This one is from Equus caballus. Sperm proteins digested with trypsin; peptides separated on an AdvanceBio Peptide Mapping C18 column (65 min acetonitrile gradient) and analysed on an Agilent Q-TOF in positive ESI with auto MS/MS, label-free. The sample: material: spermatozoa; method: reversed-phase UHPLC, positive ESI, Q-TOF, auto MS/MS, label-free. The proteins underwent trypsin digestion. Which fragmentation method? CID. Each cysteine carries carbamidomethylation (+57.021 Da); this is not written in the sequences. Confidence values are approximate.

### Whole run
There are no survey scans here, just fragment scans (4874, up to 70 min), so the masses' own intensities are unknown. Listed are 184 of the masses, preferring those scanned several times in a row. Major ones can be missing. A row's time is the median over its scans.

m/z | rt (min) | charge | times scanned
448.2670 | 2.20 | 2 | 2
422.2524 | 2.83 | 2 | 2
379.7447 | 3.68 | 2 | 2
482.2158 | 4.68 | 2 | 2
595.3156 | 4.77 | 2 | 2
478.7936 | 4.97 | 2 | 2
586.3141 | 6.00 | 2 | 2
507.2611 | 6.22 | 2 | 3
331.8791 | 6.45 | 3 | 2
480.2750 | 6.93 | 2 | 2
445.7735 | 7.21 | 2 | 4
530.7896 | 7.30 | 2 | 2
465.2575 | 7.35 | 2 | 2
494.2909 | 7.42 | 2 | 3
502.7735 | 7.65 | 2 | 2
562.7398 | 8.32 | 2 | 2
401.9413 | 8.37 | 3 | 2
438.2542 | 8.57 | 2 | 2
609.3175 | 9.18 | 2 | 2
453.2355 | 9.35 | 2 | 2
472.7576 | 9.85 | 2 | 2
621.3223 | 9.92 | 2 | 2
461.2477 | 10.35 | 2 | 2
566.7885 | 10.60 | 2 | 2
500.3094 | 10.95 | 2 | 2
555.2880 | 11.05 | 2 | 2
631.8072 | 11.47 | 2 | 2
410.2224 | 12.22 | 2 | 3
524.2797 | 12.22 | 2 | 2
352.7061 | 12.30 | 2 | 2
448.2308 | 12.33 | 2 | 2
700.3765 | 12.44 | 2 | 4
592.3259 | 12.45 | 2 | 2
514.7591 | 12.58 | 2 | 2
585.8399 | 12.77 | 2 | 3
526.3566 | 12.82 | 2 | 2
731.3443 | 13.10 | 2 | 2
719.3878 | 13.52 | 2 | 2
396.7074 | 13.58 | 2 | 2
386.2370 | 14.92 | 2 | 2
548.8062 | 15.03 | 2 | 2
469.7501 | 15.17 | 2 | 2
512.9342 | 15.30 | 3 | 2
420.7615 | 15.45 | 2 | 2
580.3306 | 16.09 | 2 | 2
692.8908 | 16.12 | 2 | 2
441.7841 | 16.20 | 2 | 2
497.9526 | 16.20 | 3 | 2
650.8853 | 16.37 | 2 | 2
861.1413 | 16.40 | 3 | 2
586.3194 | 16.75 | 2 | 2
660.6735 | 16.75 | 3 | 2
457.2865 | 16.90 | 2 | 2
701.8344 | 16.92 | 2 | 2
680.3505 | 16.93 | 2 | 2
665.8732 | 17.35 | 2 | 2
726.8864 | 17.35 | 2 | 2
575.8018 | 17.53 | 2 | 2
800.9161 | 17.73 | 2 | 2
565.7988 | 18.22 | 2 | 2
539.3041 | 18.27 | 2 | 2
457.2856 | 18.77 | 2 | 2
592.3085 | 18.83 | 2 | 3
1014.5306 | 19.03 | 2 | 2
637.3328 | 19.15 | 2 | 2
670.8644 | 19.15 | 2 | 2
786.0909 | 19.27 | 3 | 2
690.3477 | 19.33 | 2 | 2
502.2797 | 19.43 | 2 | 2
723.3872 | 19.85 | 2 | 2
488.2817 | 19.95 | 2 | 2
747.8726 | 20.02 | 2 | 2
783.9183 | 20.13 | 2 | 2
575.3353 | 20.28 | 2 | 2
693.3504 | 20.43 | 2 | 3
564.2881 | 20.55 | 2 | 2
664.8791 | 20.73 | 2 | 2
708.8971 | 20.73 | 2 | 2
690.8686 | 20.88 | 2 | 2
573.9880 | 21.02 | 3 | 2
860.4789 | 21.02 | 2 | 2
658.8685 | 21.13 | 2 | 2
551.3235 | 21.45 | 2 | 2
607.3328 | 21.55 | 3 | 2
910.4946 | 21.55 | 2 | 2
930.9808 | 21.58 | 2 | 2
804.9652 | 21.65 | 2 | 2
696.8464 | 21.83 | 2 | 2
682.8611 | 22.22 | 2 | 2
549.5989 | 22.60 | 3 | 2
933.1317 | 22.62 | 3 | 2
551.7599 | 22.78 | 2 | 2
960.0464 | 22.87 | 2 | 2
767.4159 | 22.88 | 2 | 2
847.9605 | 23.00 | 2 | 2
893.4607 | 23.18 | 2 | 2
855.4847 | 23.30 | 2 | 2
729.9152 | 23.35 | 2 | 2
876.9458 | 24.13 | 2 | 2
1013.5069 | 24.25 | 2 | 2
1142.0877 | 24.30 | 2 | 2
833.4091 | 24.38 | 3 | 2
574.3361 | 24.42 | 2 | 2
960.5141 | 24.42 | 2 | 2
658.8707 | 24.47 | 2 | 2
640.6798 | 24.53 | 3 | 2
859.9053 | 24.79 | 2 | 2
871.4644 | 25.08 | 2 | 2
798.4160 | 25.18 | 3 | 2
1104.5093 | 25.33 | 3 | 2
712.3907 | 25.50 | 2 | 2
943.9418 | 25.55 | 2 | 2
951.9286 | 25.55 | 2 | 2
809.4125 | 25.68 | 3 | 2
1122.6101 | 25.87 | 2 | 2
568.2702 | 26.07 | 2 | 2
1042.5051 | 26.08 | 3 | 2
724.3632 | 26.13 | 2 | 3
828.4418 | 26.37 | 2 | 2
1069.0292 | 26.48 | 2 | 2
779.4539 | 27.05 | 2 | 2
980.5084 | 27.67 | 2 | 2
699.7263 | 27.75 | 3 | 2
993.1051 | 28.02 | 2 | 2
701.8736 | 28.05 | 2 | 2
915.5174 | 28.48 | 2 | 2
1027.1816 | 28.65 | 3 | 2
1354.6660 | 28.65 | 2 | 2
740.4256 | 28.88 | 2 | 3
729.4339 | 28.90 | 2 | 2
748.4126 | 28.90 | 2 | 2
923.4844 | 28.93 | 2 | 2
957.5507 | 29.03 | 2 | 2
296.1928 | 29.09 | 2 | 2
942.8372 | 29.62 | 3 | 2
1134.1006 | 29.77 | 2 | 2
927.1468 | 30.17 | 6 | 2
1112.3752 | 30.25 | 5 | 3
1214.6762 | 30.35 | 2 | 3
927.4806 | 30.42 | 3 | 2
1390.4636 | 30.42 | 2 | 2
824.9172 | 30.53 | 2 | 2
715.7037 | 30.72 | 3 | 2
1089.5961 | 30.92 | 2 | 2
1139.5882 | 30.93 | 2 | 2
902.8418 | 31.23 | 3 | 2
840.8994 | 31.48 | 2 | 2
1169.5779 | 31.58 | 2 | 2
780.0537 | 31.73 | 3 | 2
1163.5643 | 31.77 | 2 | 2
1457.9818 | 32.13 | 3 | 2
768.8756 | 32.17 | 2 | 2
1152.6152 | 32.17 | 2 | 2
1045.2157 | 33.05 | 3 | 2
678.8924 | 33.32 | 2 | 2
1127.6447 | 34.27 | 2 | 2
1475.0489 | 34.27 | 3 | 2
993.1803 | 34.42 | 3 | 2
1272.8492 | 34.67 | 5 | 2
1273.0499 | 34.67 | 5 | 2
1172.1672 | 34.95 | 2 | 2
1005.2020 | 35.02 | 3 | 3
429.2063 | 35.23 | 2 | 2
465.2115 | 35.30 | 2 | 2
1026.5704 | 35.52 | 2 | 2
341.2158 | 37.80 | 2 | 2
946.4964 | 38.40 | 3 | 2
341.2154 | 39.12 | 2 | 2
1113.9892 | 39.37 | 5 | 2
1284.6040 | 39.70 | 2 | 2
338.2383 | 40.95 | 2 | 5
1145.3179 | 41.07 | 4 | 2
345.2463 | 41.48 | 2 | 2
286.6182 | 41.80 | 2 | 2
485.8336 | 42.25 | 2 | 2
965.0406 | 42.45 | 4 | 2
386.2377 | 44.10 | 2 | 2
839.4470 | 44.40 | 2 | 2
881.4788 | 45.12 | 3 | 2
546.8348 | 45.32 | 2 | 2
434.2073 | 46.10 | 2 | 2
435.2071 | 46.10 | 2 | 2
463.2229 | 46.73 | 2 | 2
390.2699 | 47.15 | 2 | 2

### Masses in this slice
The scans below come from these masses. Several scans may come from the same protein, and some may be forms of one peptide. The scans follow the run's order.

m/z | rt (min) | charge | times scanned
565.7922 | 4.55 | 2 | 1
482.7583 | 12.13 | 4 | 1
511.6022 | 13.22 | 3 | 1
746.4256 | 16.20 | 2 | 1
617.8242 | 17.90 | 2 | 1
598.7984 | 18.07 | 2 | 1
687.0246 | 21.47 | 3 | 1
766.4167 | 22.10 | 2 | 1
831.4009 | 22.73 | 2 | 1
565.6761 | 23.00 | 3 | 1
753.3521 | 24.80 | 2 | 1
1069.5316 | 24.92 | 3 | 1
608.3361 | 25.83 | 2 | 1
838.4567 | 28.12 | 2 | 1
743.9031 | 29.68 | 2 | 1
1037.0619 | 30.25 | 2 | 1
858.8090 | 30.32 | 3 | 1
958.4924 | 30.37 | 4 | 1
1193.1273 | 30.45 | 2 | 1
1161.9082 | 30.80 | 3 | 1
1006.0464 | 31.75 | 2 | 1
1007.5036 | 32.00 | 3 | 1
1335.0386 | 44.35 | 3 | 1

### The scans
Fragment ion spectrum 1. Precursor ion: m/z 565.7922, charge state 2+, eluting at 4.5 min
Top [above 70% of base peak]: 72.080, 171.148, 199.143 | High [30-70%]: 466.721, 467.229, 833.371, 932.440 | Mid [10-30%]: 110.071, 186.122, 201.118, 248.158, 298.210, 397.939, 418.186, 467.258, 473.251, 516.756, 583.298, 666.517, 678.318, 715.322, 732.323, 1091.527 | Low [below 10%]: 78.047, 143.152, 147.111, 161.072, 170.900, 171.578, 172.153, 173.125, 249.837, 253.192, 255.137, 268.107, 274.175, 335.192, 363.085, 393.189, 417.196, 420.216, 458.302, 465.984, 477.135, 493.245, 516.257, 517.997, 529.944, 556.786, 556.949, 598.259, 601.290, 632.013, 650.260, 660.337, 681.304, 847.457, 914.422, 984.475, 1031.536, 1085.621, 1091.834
Peptide: VVVTMEHSTK (confidence 99%)
Protein: 3-oxoacid CoA-transferase (OXCT2, A0A9L0S1J1)
Assignments:
ion	m/z
y1	147.111
y2	248.158
y3	335.192
y5	601.290
y6	732.323
y7	833.371
y7++	417.196
y8	932.440
y8++	466.721
y9++	516.257
b2	199.143
b3	298.210
b9	984.475
y8-H2O	914.422
a2	171.148
prec-H2O++	556.786
imm V	72.080
imm H	110.071
a2 isotope	172.153

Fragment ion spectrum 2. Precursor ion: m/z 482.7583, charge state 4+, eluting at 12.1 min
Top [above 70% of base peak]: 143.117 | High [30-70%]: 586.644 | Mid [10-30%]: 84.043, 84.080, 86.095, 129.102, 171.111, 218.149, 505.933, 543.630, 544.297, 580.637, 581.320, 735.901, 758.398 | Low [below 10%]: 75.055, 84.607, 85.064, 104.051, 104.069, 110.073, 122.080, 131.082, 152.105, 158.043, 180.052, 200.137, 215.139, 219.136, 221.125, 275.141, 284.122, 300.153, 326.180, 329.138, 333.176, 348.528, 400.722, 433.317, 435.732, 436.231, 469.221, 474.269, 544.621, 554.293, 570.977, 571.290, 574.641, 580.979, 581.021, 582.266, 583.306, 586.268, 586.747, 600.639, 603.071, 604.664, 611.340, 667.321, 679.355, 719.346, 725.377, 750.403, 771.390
Peptide: GIEIGTKGEKDIEKPDAK (confidence 90%)
Protein: Cylicin N-terminal domain-containing protein (LOC100062681, A0A3Q2IFN4)
Assignments:
ion	m/z
y2	218.149
y3	333.176
y7++	400.722
y9+++	348.528
y12++	679.355
y14++	758.398
y14+++	505.933
y15+++	543.630
y16+++	586.644
b2	171.111
b3	300.153
y1-H2O	129.102
y2-H2O	200.137
a2	143.117
int PDA	284.122
imm E-H2O	84.043
imm K-NH3	84.080
imm L/I	86.095

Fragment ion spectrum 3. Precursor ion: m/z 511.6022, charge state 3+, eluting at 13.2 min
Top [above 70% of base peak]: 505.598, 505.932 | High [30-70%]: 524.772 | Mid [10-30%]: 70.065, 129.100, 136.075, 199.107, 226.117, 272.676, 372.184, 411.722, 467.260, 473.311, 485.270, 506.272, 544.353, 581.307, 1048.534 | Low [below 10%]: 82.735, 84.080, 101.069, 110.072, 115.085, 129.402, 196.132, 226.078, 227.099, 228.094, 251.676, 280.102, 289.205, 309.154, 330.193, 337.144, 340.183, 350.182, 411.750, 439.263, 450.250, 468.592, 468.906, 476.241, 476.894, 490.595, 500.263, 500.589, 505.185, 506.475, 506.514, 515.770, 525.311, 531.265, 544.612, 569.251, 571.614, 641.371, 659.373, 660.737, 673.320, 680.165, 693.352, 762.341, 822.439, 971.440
Peptide: ENKIPEYDAGKLR (confidence 99%)
Protein: Cylicin N-terminal domain-containing protein (LOC100062681, A0A3Q2IFN4)
Assignments:
ion	m/z
y4	473.311
y5	544.353
y5++	272.676
y6	659.373
y6++	330.193
y7	822.439
y7++	411.722
y8++	476.241
y9	1048.534
y9++	524.772
y10++	581.307
y12+++	468.592
b3	372.184
b4	485.270
y6-H2O	641.371
y9-H2O++	515.770
b2-H2O	226.078
b4-H2O	467.260
b6-H2O	693.352
b8-H2O	971.440
prec-H2O+++	505.598
prec-NH3+++	505.932
int PE-CO	199.107
int PE	227.099
int IPE	340.183
int PEYD	505.185
imm P	70.065
imm K-NH3	84.080
imm Y	136.075

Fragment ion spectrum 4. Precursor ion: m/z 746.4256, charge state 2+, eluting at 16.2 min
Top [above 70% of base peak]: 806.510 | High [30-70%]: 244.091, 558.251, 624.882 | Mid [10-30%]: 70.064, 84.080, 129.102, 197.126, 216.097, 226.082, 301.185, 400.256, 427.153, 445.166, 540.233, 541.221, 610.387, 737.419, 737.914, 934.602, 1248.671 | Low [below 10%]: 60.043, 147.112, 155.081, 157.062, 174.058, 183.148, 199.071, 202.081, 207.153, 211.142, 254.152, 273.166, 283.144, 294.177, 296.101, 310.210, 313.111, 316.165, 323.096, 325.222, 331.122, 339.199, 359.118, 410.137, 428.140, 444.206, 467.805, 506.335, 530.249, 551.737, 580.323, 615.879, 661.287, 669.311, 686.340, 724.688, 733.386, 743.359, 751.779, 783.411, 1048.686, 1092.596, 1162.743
Peptide: NESNLKPVPIVGPK (confidence 99%)
Protein: Saccharopine dehydrogenase-like oxidoreductase (SCCPDH, F6VHF2)
Assignments:
ion	m/z
y1	147.112
y3	301.185
y4	400.256
y6	610.387
y8	806.510
y9	934.602
y9++	467.805
y12++	624.882
b2	244.091
b3	331.122
b4	445.166
b5	558.251
b6	686.340
b10	1092.596
b12	1248.671
y1-H2O	129.102
y12-H2O++	615.879
b2-H2O	226.082
b3-H2O	313.111
b4-H2O	427.153
b4-NH3	428.140
b5-H2O	540.233
b5-NH3	541.221
b6-NH3	669.311
a2	216.097
a5	530.249
prec-H2O++	737.419
prec-NH3++	737.914
int GP	155.081
int PI-CO	183.148
int PV	197.126
int SN	202.081
int PI	211.142
int PVP	294.177
int VPI	310.210
int KPV	325.222
int ESNL	444.206
imm P	70.064
imm K-NH3	84.080

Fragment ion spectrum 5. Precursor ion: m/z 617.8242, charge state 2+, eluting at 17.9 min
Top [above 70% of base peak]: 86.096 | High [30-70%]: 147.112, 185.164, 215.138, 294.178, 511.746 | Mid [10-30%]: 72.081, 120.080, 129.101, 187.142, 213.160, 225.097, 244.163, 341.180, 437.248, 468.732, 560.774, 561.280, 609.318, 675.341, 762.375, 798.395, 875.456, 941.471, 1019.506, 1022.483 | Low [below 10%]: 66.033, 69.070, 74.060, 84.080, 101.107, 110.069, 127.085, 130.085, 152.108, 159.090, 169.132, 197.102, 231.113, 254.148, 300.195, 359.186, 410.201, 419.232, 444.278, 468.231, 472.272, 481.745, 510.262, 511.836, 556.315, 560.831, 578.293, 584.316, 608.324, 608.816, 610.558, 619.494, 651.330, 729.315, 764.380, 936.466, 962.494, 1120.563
Peptide: LVSHFVEEFK (confidence 99%)
Protein: Heat shock 70 kDa protein 1-like (HSPA1L, A0A9L0QWJ4)
Assignments:
ion	m/z
y1	147.112
y2	294.178
y5	651.330
y6	798.395
y7++	468.231
y8	1022.483
y8++	511.746
y9++	561.280
b2	213.160
b3	300.195
b4	437.248
b5	584.316
b8	941.471
y1-H2O	129.101
y1-NH3	130.085
b4-H2O	419.232
a2	185.164
prec-H2O++	608.816
prec-NH3++	609.318
int SH-CO	197.102
int SH	225.097
imm V	72.081
imm K-NH3	84.080
imm L/I	86.096
imm K	101.107
imm H	110.069
imm F	120.080
y7++ isotope	468.732

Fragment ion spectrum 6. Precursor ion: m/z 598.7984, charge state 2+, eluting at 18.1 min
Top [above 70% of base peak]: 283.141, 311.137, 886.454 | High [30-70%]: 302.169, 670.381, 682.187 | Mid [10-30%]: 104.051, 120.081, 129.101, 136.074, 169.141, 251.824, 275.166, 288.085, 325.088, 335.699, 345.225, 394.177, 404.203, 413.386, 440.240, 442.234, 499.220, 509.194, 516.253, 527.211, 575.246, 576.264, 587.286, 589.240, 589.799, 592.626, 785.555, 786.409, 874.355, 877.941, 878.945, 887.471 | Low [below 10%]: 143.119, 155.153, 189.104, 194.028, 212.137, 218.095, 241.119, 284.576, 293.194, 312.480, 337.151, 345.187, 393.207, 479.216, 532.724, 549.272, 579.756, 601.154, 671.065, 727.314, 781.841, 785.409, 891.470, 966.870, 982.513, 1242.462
Peptide: FYTDPVEAVR (confidence 90%)
Protein: 3-oxoacid CoA-transferase (OXCT2, A0A9L0S1J1)
Assignments:
ion	m/z
y3	345.225
y6	670.381
y6++	335.699
y7	785.409
y7++	393.207
y8	886.454
b2	311.137
b4	527.211
y9-H2O++	516.253
b3-H2O	394.177
b4-H2O	509.194
a2	283.141
prec-H2O++	589.799
imm F	120.081
imm Y	136.074

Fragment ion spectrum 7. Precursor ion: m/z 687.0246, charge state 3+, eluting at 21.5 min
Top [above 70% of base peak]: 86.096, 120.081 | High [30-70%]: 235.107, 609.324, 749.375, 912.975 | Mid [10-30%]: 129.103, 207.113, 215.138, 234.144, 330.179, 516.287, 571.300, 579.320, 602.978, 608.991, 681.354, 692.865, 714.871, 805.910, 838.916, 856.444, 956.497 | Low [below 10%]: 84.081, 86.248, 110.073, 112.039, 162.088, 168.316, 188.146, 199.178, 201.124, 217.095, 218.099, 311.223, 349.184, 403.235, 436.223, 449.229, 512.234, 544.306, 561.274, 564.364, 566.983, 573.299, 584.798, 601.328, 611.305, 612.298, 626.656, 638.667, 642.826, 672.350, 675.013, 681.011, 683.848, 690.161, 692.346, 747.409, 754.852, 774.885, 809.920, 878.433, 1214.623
Peptide: FSLTLNTNHGHILVDYSK (confidence 99%)
Protein: Glucose-6-phosphate isomerase (GPI, A0A9L0SXU9)
Assignments:
ion	m/z
y2	234.144
y4	512.234
y5	611.305
y9++	516.287
y10++	584.798
y12++	692.346
y13++	749.375
y14++	805.910
y15++	856.444
y15+++	571.300
y16++	912.975
y16+++	608.991
y17++	956.497
b2	235.107
y1-H2O	129.103
y12-NH3++	683.848
b2-H2O	217.095
b3-H2O	330.179
b5-H2O	544.306
a2	207.113
prec-H2O+++	681.011
prec-NH3+++	681.354
int SL	201.124
int LT	215.138
imm K-NH3	84.081
imm L/I	86.096
imm H	110.073
imm F	120.081
y16+++ isotope	609.324

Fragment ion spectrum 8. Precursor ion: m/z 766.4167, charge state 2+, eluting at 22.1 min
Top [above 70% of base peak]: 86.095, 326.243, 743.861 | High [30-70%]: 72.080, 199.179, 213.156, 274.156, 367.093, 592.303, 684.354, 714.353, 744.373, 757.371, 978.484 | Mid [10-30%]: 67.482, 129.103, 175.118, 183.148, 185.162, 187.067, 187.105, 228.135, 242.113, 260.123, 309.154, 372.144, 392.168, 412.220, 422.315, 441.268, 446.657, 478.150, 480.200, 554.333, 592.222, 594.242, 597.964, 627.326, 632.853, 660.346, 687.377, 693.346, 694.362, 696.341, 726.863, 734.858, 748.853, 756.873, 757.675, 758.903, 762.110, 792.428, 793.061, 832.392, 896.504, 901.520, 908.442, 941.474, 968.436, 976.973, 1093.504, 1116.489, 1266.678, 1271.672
Peptide: VLLLDGEVTPYANK (confidence 99%)
Protein: Calcium-transporting ATPase (ATP2B4, F7B024)
Assignments:
ion	m/z
y5	592.303
y6	693.346
y7	792.428
y9	978.484
y10	1093.504
y12++	660.346
b2	213.156
b3	326.243
b12	1271.672
y1-H2O	129.103
a2	185.162
imm V	72.080
imm L/I	86.095

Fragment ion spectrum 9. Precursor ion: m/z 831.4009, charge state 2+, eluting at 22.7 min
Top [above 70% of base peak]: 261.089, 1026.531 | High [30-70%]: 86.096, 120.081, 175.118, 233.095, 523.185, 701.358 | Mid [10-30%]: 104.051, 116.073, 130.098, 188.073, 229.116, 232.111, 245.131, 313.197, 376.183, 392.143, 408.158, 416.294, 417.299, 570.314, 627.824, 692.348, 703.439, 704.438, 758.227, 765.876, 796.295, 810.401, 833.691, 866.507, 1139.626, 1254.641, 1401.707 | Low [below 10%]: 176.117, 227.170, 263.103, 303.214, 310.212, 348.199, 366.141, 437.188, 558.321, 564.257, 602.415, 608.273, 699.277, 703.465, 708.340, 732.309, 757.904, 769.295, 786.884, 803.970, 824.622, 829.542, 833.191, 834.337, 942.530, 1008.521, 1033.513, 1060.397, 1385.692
Peptide: MEFDICYTSVLKR (confidence 99%)
Protein: Phosphoglycerate mutase (PGAM2, A0A9L0SBP2)
Assignments:
ion	m/z
y1	175.118
y2	303.214
y3	416.294
y6	703.439
y7	866.507
y8	1026.531
y9	1139.626
y9++	570.314
y10	1254.641
y10++	627.824
y11	1401.707
y11++	701.358
y12++	765.876
b2	261.089
b3	408.158
b4	523.185
b6	796.295
b8	1060.397
y8-H2O	1008.521
y11-H2O++	692.348
a2	233.095
int DI	229.116
int FD	263.103
int FDI	376.183
int EFD	392.143
imm L/I	86.096
imm M	104.051
imm F	120.081

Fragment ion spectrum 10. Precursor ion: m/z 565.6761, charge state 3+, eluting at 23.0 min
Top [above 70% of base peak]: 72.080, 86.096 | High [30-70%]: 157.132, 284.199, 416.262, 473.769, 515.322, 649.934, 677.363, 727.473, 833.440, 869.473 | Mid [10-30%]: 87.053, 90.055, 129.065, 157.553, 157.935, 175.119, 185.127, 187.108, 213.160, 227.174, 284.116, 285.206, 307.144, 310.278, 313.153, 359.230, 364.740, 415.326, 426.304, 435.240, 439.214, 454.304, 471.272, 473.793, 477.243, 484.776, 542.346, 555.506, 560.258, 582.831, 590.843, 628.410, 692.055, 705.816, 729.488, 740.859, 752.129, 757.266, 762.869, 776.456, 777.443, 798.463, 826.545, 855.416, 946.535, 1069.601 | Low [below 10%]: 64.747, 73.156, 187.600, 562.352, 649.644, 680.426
Peptide: VSKPTLNEVVIVGAIR (confidence 99%)
Protein: Acetyl-CoA acetyltransferase, mitochondrial (ACAT1, F7CE45)
Assignments:
ion	m/z
y1	175.119
y4	416.262
y5	515.322
y6	628.410
y7	727.473
y8	826.545
y15++	798.463
b2	187.108
b8	869.473
b8++	435.240
b9++	484.776
b11++	590.843
imm V	72.080
imm L/I	86.096

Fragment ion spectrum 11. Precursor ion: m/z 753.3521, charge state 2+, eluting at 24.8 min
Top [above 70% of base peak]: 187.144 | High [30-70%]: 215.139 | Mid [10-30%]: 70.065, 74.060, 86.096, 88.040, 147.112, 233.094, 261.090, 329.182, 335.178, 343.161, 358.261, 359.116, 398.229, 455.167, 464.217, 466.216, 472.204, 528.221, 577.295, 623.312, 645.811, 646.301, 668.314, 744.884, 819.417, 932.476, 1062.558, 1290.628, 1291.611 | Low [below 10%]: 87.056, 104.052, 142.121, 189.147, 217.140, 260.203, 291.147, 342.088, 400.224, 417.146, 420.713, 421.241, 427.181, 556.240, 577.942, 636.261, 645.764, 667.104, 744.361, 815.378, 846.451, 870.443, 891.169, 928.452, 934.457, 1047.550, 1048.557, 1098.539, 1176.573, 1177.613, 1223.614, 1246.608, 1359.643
Relative to scan 9, the neutral mass is about 156.10 Da lighter. The peaks in common include scan 9's b2. Moved by the same mass, divided by the ion's charge: that scan's y2 to 147.112 (y1 here), y8 to 870.443 (y7 here), y10 to 1098.539 (y9 here), y11++ to 623.312 (y10++ here).
Peptide: MEFDICYTSVLK (confidence 90%)
Protein: Phosphoglycerate mutase (PGAM2, A0A9L0SBP2)
Assignments:
ion	m/z
y1	147.112
y7	870.443
y9	1098.539
y10++	623.312
b2	261.090
b5	636.261
a2	233.094
prec-H2O++	744.361
imm T	74.060
imm L/I	86.096
imm D	88.040
imm M	104.052

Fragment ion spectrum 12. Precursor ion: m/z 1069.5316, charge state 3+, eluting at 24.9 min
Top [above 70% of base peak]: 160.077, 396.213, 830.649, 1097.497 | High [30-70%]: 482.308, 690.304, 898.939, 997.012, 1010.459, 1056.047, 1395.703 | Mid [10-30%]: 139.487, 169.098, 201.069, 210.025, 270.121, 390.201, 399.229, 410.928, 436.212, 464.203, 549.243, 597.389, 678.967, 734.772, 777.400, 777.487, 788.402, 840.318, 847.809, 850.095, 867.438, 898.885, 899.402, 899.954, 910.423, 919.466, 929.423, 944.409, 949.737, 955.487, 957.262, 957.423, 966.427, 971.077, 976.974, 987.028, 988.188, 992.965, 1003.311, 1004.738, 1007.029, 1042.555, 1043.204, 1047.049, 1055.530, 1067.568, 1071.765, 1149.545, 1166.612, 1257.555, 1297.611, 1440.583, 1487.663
Peptide: MKETAEAFLGHPVTNAVITVPAYFNDSQR (confidence 60%)
Protein: Heat shock 70 kDa protein 1-like (HSPA1L, A0A9L0QWJ4), if the peptide is right
Assignments:
ion	m/z
y3	390.201
y7	929.423
y9	1097.497
y9++	549.243
y11	1297.611
b6	690.304
b17++	898.939
b18++	955.487
b20++	1055.530
y19-H2O++	1056.047
b19-H2O++	997.012
b20-NH3++	1047.049

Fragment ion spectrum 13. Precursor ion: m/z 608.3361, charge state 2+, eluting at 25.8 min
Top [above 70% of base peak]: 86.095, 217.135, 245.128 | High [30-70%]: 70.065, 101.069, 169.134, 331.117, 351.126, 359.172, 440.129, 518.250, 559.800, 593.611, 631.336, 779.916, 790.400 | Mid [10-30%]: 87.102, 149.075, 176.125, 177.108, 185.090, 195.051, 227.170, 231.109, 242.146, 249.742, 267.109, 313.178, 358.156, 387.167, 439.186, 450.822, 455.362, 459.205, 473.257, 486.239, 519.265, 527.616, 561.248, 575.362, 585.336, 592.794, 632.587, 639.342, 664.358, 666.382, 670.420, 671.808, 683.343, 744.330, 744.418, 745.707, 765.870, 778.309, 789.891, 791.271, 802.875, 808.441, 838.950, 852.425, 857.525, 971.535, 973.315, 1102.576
Peptide: LMNLLIDDIR (confidence 99%)
Protein: Cilia- and flagella-associated protein 57 (CFAP57, F6TVM2)
Assignments:
ion	m/z
y4	518.250
y5	631.336
y6	744.418
y8	971.535
y9	1102.576
b2	245.128
b3	359.172
b5	585.336
a2	217.135
imm L/I	86.095

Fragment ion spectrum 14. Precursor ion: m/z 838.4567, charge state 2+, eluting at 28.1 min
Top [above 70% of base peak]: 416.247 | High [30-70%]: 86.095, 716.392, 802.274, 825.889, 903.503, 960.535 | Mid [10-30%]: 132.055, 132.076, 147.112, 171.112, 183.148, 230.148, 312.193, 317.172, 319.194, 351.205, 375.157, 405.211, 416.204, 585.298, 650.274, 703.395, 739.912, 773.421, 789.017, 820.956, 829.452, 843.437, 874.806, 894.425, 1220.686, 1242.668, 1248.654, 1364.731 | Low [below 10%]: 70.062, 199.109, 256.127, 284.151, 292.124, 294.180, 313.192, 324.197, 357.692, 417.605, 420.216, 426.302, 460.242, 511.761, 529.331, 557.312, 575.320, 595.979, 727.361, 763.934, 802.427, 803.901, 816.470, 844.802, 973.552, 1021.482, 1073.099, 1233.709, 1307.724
Peptide: TPIGSFLGSLSSLPATK (confidence 99%)
Protein: Acetyl-CoA acetyltransferase, mitochondrial (ACAT1, F7CE45)
Assignments:
ion	m/z
y1	147.112
y3	319.194
y4	416.247
y5	529.331
y7	703.395
y8	816.470
y9	903.503
y10	960.535
y12	1220.686
y13	1307.724
y14	1364.731
b2	199.109
b3	312.193
b7	716.392
b8	773.421
b10	973.552
y2-H2O	230.148
b3-H2O	294.180
b4-H2O	351.205
b6-H2O	585.298
b13-H2O	1242.668
a2	171.112
prec-H2O++	829.452
int IGSF	405.211
imm P	70.062
imm L/I	86.095

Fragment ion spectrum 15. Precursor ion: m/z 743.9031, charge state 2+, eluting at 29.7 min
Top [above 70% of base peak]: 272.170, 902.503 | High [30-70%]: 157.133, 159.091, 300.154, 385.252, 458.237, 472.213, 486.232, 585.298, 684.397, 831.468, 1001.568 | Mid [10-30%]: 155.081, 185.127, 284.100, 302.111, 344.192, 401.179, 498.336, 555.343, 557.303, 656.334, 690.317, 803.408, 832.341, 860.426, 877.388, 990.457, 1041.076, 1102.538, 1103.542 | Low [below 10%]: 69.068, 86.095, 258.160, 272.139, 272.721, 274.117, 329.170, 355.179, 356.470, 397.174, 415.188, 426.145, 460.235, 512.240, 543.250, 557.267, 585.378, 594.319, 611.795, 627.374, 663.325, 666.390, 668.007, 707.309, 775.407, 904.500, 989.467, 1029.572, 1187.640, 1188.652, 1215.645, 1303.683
Peptide: AIDWVAFGEIIPR (confidence 99%)
Protein: ATP synthase peripheral stalk subunit d (ATP5PD, A0A9L0TAI0)
Assignments:
ion	m/z
y2	272.170
y3	385.252
y4	498.336
y5	627.374
y6	684.397
y7	831.468
y8	902.503
y9	1001.568
y10	1187.640
y10++	594.319
b2	185.127
b3	300.154
b4	486.232
b5	585.298
b6	656.334
b7	803.408
b8	860.426
b9	989.467
b10	1102.538
b11	1215.645
y6-H2O	666.390
a2	157.133
a4	458.237
a5	557.303
a7	775.407
int DW-CO	274.117
int DW	302.111
int DWV	401.179
int DWVA	472.213
imm L/I	86.095
imm W	159.091
b10 isotope	1103.542
y10 isotope	1188.652

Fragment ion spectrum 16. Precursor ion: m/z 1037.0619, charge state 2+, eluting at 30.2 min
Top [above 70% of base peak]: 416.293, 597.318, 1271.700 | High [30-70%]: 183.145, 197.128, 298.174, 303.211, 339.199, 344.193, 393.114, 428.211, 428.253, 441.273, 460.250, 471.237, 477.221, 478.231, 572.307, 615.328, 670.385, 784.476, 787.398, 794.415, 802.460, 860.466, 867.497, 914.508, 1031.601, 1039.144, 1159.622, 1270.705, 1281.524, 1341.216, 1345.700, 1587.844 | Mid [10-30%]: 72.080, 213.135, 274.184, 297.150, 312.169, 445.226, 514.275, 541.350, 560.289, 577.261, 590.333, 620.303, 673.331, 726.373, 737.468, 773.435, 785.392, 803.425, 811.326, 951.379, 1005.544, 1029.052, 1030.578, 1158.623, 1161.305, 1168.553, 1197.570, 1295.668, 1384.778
Peptide: GLTLTELWEGLTVEDIRK (confidence 90%)
Protein: 3-oxoacid CoA-transferase (OXCT2, A0A9L0S1J1)
Assignments:
ion	m/z
y2	303.211
y3	416.293
y9	1030.578
y10	1159.622
y11	1345.700
y13++	794.415
b6	615.328
b6-H2O	597.318
int TLTE	445.226
imm V	72.080

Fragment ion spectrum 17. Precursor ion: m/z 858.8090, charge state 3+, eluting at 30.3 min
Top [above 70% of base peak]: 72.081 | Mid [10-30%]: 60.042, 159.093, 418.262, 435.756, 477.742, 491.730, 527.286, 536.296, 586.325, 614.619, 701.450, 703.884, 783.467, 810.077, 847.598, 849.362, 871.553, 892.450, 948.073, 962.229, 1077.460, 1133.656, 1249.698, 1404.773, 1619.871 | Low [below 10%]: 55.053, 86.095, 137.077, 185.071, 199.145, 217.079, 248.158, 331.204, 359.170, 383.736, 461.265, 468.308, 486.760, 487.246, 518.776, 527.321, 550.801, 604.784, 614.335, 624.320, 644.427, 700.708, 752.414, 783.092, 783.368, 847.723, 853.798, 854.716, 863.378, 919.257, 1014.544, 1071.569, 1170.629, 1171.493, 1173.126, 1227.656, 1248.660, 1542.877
Peptide: VRDLTVVSSNVGVDDFGLGLLLGTK (confidence 99%)
Protein: 3-oxoacid CoA-transferase (OXCT2, A0A9L0S1J1)
Assignments:
ion	m/z
y2	248.158
y4	418.262
y6	644.427
y7	701.450
y9	871.553
y11	1133.656
y12	1248.660
y14	1404.773
y15++	752.414
b7	783.467
b8++	435.756
b10	1071.569
b10++	536.296
b11	1170.629
b12	1227.656
b12++	614.335
b10-H2O++	527.286
imm V	72.081
imm L/I	86.095

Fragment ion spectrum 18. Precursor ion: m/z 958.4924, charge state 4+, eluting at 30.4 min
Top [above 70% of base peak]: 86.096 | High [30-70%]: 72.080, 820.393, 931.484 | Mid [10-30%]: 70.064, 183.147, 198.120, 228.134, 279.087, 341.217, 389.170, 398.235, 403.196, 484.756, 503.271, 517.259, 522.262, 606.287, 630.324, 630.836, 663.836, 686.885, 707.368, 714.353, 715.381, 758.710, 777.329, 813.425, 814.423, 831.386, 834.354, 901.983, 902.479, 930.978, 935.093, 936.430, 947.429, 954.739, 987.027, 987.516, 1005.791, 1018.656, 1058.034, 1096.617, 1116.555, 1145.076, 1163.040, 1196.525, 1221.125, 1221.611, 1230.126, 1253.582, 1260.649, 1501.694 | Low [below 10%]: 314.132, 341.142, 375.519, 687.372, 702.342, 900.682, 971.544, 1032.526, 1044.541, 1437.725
Peptide: GYTGKPITDVINIGIGGSDLGPLMVTEALKPYSSGGPR (confidence 90%)
Protein: Glucose-6-phosphate isomerase (GPI, A0A9L0SXU9)
Assignments:
ion	m/z
y8	820.393
y17++	901.983
y19++	987.027
y20++	1044.541
y22++	1116.555
y23++	1145.076
y25++	1230.126
b10	1032.526
b12++	630.324
b13++	686.885
b14++	715.381
y25-H2O++	1221.125
y25-NH3++	1221.611
int GIG	228.134
int INI	341.217
int INIG	398.235
imm P	70.064
imm V	72.080
imm L/I	86.096
y17++ isotope	902.479

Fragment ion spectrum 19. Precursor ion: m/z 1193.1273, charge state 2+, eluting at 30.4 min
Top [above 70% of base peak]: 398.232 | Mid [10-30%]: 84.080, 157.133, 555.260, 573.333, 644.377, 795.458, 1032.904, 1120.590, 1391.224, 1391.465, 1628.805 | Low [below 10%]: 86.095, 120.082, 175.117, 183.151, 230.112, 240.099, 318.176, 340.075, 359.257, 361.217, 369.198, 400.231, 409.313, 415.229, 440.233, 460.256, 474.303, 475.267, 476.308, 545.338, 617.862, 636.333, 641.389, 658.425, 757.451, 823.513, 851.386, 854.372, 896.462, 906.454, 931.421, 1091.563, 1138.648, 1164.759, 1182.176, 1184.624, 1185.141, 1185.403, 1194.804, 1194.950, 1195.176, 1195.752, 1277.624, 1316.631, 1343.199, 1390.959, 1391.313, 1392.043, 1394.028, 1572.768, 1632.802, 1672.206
Peptide: FGLALAIAGGVVNSALYNVDAGHR (confidence 90%)
Protein: Prohibitin (PHB1, F6SXD7)
Assignments:
ion	m/z
y1	175.117
y3	369.198
y4	440.233
y5	555.260
y8	931.421
y12	1316.631
y16	1628.805
b3	318.176
b6	573.333
b8	757.451
a6	545.338
prec-NH3++	1184.624
imm L/I	86.095
imm F	120.082

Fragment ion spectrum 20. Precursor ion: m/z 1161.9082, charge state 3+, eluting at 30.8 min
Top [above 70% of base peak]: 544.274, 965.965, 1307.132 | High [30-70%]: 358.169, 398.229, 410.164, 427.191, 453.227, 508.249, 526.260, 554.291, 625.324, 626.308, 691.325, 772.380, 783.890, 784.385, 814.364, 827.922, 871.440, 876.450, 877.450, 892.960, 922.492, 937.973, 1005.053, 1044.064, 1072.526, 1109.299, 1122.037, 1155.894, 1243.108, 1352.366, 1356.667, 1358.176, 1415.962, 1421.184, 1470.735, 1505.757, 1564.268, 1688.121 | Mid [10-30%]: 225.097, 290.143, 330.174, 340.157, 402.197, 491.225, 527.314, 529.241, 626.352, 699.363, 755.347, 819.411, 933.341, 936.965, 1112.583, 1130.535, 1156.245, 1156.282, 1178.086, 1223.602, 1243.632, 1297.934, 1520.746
Peptide: AANTSVVEVEEIVDVGSFAPEDIHVPNIYVDR (confidence 90%)
Protein: 3-oxoacid CoA-transferase (OXCT2, A0A9L0S1J1)
Assignments:
ion	m/z
y2	290.143
y7	876.450
y9	1112.583
y13++	783.890
y14++	819.411
y15++	892.960
y21++	1178.086
y23++	1307.132
y24++	1356.667
y25++	1421.184
y26++	1470.735
b4	358.169
b6	544.274
b8	772.380
b9	871.440
b4-H2O	340.157
b5-H2O	427.191
b6-H2O	526.260
b7-H2O	625.324
b7-NH3	626.308
b8-NH3	755.347
a4	330.174
prec-H2O+++	1155.894
prec-NH3+++	1156.245
int NTSV	402.197
y13++ isotope	784.385
y7 isotope	877.450

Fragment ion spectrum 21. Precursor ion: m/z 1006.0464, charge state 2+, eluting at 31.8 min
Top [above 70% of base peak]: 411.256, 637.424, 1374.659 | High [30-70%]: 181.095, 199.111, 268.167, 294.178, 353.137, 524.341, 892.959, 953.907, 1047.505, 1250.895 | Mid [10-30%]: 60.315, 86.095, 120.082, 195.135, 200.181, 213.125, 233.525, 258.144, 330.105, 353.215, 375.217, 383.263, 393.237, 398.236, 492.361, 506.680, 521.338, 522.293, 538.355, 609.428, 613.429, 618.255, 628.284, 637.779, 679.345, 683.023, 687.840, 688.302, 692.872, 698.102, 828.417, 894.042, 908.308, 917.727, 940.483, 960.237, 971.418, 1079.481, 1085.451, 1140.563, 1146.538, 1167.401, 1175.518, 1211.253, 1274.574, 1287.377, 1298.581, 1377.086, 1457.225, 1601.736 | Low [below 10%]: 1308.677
Peptide: LLPTLVPGVENMLMQVEK (confidence 60%)
Protein: EF-hand calcium binding domain 5 (EFCAB5, A0A9L0S424), if the peptide is right
Assignments:
ion	m/z
y3	375.217
y12	1374.659
y12++	687.840
y16++	892.959
b5	538.355
b6	637.424
y2-H2O	258.144
y17-H2O++	940.483
a6	609.428
int VPGV	353.215
int PTLV	411.256
imm L/I	86.095

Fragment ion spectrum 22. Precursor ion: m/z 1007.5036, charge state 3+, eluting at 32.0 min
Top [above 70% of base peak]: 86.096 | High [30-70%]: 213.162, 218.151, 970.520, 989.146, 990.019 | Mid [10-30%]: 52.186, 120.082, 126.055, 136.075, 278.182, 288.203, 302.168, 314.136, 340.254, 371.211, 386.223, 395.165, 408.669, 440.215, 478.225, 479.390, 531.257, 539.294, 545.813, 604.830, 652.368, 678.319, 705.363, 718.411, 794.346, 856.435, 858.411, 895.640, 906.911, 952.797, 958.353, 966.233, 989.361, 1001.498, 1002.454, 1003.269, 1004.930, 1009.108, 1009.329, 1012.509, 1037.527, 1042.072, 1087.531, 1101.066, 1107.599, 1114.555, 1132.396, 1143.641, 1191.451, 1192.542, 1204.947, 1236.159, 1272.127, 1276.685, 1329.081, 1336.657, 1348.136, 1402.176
Peptide: not identified

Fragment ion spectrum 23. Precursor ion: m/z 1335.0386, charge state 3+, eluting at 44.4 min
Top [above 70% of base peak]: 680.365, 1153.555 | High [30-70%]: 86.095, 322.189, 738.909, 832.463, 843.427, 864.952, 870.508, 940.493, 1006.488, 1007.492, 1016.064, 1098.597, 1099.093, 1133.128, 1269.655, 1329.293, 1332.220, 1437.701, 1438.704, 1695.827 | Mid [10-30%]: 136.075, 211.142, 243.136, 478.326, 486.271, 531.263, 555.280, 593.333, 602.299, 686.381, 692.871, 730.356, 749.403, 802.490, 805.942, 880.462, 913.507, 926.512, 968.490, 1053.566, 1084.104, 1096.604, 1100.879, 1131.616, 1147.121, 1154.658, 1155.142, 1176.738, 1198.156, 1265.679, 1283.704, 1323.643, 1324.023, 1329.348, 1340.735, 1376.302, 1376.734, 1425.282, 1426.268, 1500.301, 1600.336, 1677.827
Peptide: APNYRQPIIISIMLQLSQQLSGINAVFYYSTGIFR at M+1 (confidence 35%) or APNYRQPIIISIMLQLSQQLSGIN(deam)AVFYYSTGIFR (confidence 20%) or APNYRQPIIISIMLQLSQ(deam)QLSGINAVFYYSTGIFR (confidence 15%) or APNYRQPIIISIMLQLSQQ(deam)LSGINAVFYYSTGIFR (confidence 5%)
Protein: Solute carrier family 2, facilitated glucose transporter member 3 (SLC2A3, A0A9L0RYT5), if the peptide is right
Assignments for the leading candidate:
ion	m/z
y2	322.189
y5	593.333
y6	680.365
y7	843.427
y8	1006.488
y9	1153.555
y11	1323.643
y12	1437.701
y17++	968.490
b5	602.299
b6	730.356
b8	940.493
b9	1053.566
b13++	749.403
b14++	805.942
b16++	926.512
b21++	1198.156
b26++	1425.282
y15-NH3	1677.827
int IMLQ	486.271
int PNYR	531.263
imm L/I	86.095
imm Y	136.075
y8 isotope	1007.492
y12 isotope	1438.704

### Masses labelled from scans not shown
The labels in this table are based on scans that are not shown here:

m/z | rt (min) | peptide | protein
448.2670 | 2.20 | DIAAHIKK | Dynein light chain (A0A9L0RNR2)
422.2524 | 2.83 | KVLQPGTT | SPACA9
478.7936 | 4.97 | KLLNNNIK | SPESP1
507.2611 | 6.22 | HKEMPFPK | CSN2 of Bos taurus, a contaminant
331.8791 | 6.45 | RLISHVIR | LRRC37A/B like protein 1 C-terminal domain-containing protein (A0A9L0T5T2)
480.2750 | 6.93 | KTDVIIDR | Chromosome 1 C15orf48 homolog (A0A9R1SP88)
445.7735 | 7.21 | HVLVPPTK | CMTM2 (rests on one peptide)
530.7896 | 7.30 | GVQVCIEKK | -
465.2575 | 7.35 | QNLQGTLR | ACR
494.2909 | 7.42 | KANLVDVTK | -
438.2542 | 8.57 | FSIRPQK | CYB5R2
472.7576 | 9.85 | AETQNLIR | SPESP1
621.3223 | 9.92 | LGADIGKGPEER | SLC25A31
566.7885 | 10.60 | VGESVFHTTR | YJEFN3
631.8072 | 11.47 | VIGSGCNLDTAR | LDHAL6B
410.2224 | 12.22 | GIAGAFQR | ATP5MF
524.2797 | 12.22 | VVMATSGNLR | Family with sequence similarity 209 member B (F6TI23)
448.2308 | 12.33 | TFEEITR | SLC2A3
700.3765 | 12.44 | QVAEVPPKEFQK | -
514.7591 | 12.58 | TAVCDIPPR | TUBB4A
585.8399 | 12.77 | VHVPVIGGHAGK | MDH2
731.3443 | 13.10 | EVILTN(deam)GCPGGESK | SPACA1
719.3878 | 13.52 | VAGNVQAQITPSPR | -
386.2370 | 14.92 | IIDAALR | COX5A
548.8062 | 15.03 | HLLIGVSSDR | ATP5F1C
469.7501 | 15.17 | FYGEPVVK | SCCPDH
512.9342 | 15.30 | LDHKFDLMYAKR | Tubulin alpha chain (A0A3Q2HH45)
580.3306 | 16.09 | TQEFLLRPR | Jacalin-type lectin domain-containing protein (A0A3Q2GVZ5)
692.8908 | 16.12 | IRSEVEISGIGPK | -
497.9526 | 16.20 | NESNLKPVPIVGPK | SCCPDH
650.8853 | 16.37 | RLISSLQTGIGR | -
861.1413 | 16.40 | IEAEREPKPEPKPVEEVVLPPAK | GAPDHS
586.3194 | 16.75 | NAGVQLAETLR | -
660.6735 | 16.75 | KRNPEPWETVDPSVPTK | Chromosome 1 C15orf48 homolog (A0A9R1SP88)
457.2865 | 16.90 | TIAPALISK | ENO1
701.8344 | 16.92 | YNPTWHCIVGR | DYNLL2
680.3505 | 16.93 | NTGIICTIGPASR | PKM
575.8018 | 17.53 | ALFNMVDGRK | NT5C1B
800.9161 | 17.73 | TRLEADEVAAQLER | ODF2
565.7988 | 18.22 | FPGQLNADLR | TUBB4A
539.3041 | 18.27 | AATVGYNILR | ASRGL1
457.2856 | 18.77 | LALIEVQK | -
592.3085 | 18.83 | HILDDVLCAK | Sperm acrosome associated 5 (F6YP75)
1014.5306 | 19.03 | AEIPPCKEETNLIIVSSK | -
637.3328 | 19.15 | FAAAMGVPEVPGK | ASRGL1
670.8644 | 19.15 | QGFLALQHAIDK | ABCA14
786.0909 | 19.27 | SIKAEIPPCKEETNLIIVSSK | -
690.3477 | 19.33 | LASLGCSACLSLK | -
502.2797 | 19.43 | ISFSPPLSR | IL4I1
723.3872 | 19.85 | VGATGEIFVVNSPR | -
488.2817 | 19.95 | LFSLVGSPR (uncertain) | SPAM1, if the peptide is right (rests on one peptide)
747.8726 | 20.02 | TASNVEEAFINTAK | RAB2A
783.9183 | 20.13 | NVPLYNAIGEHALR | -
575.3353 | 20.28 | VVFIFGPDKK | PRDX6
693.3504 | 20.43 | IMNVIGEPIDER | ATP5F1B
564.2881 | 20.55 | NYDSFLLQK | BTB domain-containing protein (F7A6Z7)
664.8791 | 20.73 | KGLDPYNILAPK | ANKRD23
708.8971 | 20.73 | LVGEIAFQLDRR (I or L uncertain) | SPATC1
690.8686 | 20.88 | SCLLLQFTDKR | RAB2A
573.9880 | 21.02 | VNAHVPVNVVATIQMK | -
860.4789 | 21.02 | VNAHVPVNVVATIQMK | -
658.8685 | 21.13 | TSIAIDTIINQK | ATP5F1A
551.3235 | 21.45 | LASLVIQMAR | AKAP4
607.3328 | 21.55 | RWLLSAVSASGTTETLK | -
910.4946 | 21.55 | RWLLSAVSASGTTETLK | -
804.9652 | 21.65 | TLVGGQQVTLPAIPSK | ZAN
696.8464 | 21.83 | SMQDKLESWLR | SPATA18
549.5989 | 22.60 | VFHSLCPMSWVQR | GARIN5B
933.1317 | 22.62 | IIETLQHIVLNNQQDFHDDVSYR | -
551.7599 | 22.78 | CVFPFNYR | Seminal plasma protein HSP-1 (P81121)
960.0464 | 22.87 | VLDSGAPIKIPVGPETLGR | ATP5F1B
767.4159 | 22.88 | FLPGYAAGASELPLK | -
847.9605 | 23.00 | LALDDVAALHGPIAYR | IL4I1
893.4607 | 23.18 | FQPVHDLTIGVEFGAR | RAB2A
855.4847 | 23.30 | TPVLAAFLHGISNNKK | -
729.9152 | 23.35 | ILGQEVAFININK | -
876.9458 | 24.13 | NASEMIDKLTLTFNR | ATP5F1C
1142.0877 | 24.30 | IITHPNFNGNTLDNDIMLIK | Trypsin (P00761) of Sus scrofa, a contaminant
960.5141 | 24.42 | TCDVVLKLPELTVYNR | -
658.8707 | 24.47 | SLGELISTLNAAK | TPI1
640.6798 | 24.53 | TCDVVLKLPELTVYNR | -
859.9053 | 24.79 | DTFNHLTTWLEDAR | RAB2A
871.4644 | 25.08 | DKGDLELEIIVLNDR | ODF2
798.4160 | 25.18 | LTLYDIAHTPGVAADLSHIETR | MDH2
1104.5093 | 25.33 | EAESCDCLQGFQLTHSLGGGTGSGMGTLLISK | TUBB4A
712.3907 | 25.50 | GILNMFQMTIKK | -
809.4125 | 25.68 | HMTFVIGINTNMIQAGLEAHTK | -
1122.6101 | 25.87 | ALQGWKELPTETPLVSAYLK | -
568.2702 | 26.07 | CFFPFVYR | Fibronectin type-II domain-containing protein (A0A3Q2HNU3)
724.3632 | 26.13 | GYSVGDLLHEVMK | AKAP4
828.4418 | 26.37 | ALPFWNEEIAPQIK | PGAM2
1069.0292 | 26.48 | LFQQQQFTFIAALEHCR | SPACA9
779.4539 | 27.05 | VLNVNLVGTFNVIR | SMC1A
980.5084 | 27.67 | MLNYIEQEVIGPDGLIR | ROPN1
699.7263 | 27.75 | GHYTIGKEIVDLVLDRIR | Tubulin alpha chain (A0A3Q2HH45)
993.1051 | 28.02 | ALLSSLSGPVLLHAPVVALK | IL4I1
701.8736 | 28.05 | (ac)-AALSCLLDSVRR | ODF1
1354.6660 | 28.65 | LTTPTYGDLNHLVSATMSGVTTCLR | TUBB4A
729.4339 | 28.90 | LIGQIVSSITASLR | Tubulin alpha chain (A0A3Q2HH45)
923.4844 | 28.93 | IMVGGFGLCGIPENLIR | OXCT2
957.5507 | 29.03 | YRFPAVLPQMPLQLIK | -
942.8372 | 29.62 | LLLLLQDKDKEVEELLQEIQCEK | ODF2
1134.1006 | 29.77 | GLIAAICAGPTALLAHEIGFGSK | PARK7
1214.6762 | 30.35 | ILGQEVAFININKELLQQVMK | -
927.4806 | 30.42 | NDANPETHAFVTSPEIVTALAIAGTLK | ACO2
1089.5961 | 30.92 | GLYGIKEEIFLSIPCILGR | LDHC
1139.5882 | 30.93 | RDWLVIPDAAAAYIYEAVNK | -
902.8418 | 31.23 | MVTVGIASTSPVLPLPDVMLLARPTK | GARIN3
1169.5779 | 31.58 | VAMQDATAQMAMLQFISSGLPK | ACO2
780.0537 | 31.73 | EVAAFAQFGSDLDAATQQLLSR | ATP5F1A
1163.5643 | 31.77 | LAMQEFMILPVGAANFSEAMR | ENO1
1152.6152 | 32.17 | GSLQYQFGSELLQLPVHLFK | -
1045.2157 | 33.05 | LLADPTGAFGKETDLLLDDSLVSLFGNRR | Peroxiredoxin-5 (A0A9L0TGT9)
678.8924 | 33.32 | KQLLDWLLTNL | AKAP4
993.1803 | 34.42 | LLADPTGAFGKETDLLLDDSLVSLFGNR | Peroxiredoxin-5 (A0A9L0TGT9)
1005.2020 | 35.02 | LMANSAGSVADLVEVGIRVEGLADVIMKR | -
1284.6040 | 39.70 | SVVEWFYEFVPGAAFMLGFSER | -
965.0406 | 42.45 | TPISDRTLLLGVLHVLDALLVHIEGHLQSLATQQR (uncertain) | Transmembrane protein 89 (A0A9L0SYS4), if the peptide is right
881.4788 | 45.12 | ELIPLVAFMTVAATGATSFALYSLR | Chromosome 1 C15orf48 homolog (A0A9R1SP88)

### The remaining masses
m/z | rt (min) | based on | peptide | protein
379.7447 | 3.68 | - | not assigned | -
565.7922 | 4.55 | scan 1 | VVVTMEHSTK | OXCT2
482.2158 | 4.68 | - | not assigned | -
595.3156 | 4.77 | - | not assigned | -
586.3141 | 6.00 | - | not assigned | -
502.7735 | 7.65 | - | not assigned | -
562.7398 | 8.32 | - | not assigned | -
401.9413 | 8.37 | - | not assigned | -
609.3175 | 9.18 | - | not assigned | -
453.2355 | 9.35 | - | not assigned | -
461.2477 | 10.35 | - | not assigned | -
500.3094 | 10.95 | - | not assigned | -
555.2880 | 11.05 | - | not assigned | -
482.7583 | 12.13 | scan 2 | GIEIGTKGEKDIEKPDAK | Cylicin N-terminal domain-containing protein (A0A3Q2IFN4)
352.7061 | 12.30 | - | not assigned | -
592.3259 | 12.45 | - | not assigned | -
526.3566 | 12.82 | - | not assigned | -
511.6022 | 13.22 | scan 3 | ENKIPEYDAGKLR | Cylicin N-terminal domain-containing protein (A0A3Q2IFN4)
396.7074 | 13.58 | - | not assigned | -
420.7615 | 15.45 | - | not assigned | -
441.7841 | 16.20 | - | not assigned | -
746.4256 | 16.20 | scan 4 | NESNLKPVPIVGPK | SCCPDH
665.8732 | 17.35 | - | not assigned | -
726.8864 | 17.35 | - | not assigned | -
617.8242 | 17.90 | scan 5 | LVSHFVEEFK | HSPA1L
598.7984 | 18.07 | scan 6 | FYTDPVEAVR | OXCT2
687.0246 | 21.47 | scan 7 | FSLTLNTNHGHILVDYSK | GPI
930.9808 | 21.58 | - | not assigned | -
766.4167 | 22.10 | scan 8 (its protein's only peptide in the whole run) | VLLLDGEVTPYANK | ATP2B4 (rests on one peptide)
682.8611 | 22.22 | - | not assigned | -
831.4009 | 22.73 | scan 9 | MEFDICYTSVLKR | PGAM2
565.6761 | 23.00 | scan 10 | VSKPTLNEVVIVGAIR | ACAT1
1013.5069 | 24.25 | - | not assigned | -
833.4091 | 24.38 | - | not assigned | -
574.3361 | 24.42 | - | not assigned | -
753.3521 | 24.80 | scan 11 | MEFDICYTSVLK | PGAM2
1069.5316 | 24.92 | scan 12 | MKETAEAFLGHPVTNAVITVPAYFNDSQR (uncertain) | HSPA1L, if the peptide is right
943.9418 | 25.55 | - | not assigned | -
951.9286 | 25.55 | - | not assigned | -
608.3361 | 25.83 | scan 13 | LMNLLIDDIR | CFAP57
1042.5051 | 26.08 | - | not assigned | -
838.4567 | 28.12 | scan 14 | TPIGSFLGSLSSLPATK | ACAT1
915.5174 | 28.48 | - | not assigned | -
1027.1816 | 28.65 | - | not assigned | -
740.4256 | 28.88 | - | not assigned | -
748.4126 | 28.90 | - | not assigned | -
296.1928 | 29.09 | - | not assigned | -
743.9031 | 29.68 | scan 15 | AIDWVAFGEIIPR | ATP5PD
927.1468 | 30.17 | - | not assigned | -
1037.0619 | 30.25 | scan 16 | GLTLTELWEGLTVEDIRK | OXCT2
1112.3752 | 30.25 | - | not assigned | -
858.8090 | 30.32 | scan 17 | VRDLTVVSSNVGVDDFGLGLLLGTK | OXCT2
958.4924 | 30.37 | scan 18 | GYTGKPITDVINIGIGGSDLGPLMVTEALKPYSSGGPR | GPI
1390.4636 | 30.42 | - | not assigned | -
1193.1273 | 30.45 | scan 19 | FGLALAIAGGVVNSALYNVDAGHR | PHB1
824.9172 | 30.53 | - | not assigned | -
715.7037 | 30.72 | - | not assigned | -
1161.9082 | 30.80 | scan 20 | AANTSVVEVEEIVDVGSFAPEDIHVPNIYVDR | OXCT2
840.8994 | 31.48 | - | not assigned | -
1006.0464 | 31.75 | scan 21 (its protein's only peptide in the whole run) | LLPTLVPGVENMLMQVEK (uncertain) | EFCAB5, if the peptide is right (rests on one peptide)
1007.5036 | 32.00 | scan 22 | not assigned | -
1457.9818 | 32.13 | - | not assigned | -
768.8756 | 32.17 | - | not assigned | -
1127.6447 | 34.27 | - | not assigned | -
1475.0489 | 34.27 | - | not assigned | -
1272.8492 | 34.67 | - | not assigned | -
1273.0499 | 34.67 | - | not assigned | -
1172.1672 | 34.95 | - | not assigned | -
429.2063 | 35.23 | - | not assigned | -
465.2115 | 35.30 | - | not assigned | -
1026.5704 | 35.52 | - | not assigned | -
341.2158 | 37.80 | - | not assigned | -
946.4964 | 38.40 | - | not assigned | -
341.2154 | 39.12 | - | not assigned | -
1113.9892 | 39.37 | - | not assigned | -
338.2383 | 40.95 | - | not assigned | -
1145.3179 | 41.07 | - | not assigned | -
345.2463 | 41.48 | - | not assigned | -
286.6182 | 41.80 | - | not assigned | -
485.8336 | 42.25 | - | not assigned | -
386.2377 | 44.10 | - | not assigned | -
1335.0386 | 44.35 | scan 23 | APNYRQPIIISIMLQLSQQLSGINAVFYYSTGIFR at M+1 (only a guess) | SLC2A3, if the peptide is right
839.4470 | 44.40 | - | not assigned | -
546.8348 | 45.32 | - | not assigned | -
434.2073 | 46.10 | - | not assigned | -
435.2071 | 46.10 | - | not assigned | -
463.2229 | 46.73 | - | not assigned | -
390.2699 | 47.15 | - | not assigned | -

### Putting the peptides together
- Scans 1, 6, 16, 17 and 20: 5 peptides of 3-oxoacid CoA-transferase (OXCT2, A0A9L0S1J1). These scans cover residues 144-153, 184-208, 339-370, 536-545 and 582-599 of its 656 residues.
- Scans 2 and 3: 2 peptides of Cylicin N-terminal domain-containing protein (LOC100062681, A0A3Q2IFN4). These scans cover residues 56-68 and 160-177 of its 398 residues.
- Scans 7 and 18: 2 peptides of Glucose-6-phosphate isomerase (GPI, A0A9L0SXU9). These scans cover residues 128-145 and 231-268 of its 646 residues.
- Scans 9 and 11: 2 peptides of Phosphoglycerate mutase (PGAM2, A0A9L0SBP2). These scans cover residues 50-62 of its 253 residues.
- Scans 10 and 14: 2 peptides of Acetyl-CoA acetyltransferase, mitochondrial (ACAT1, F7CE45). These scans cover residues 34-66 of its 427 residues.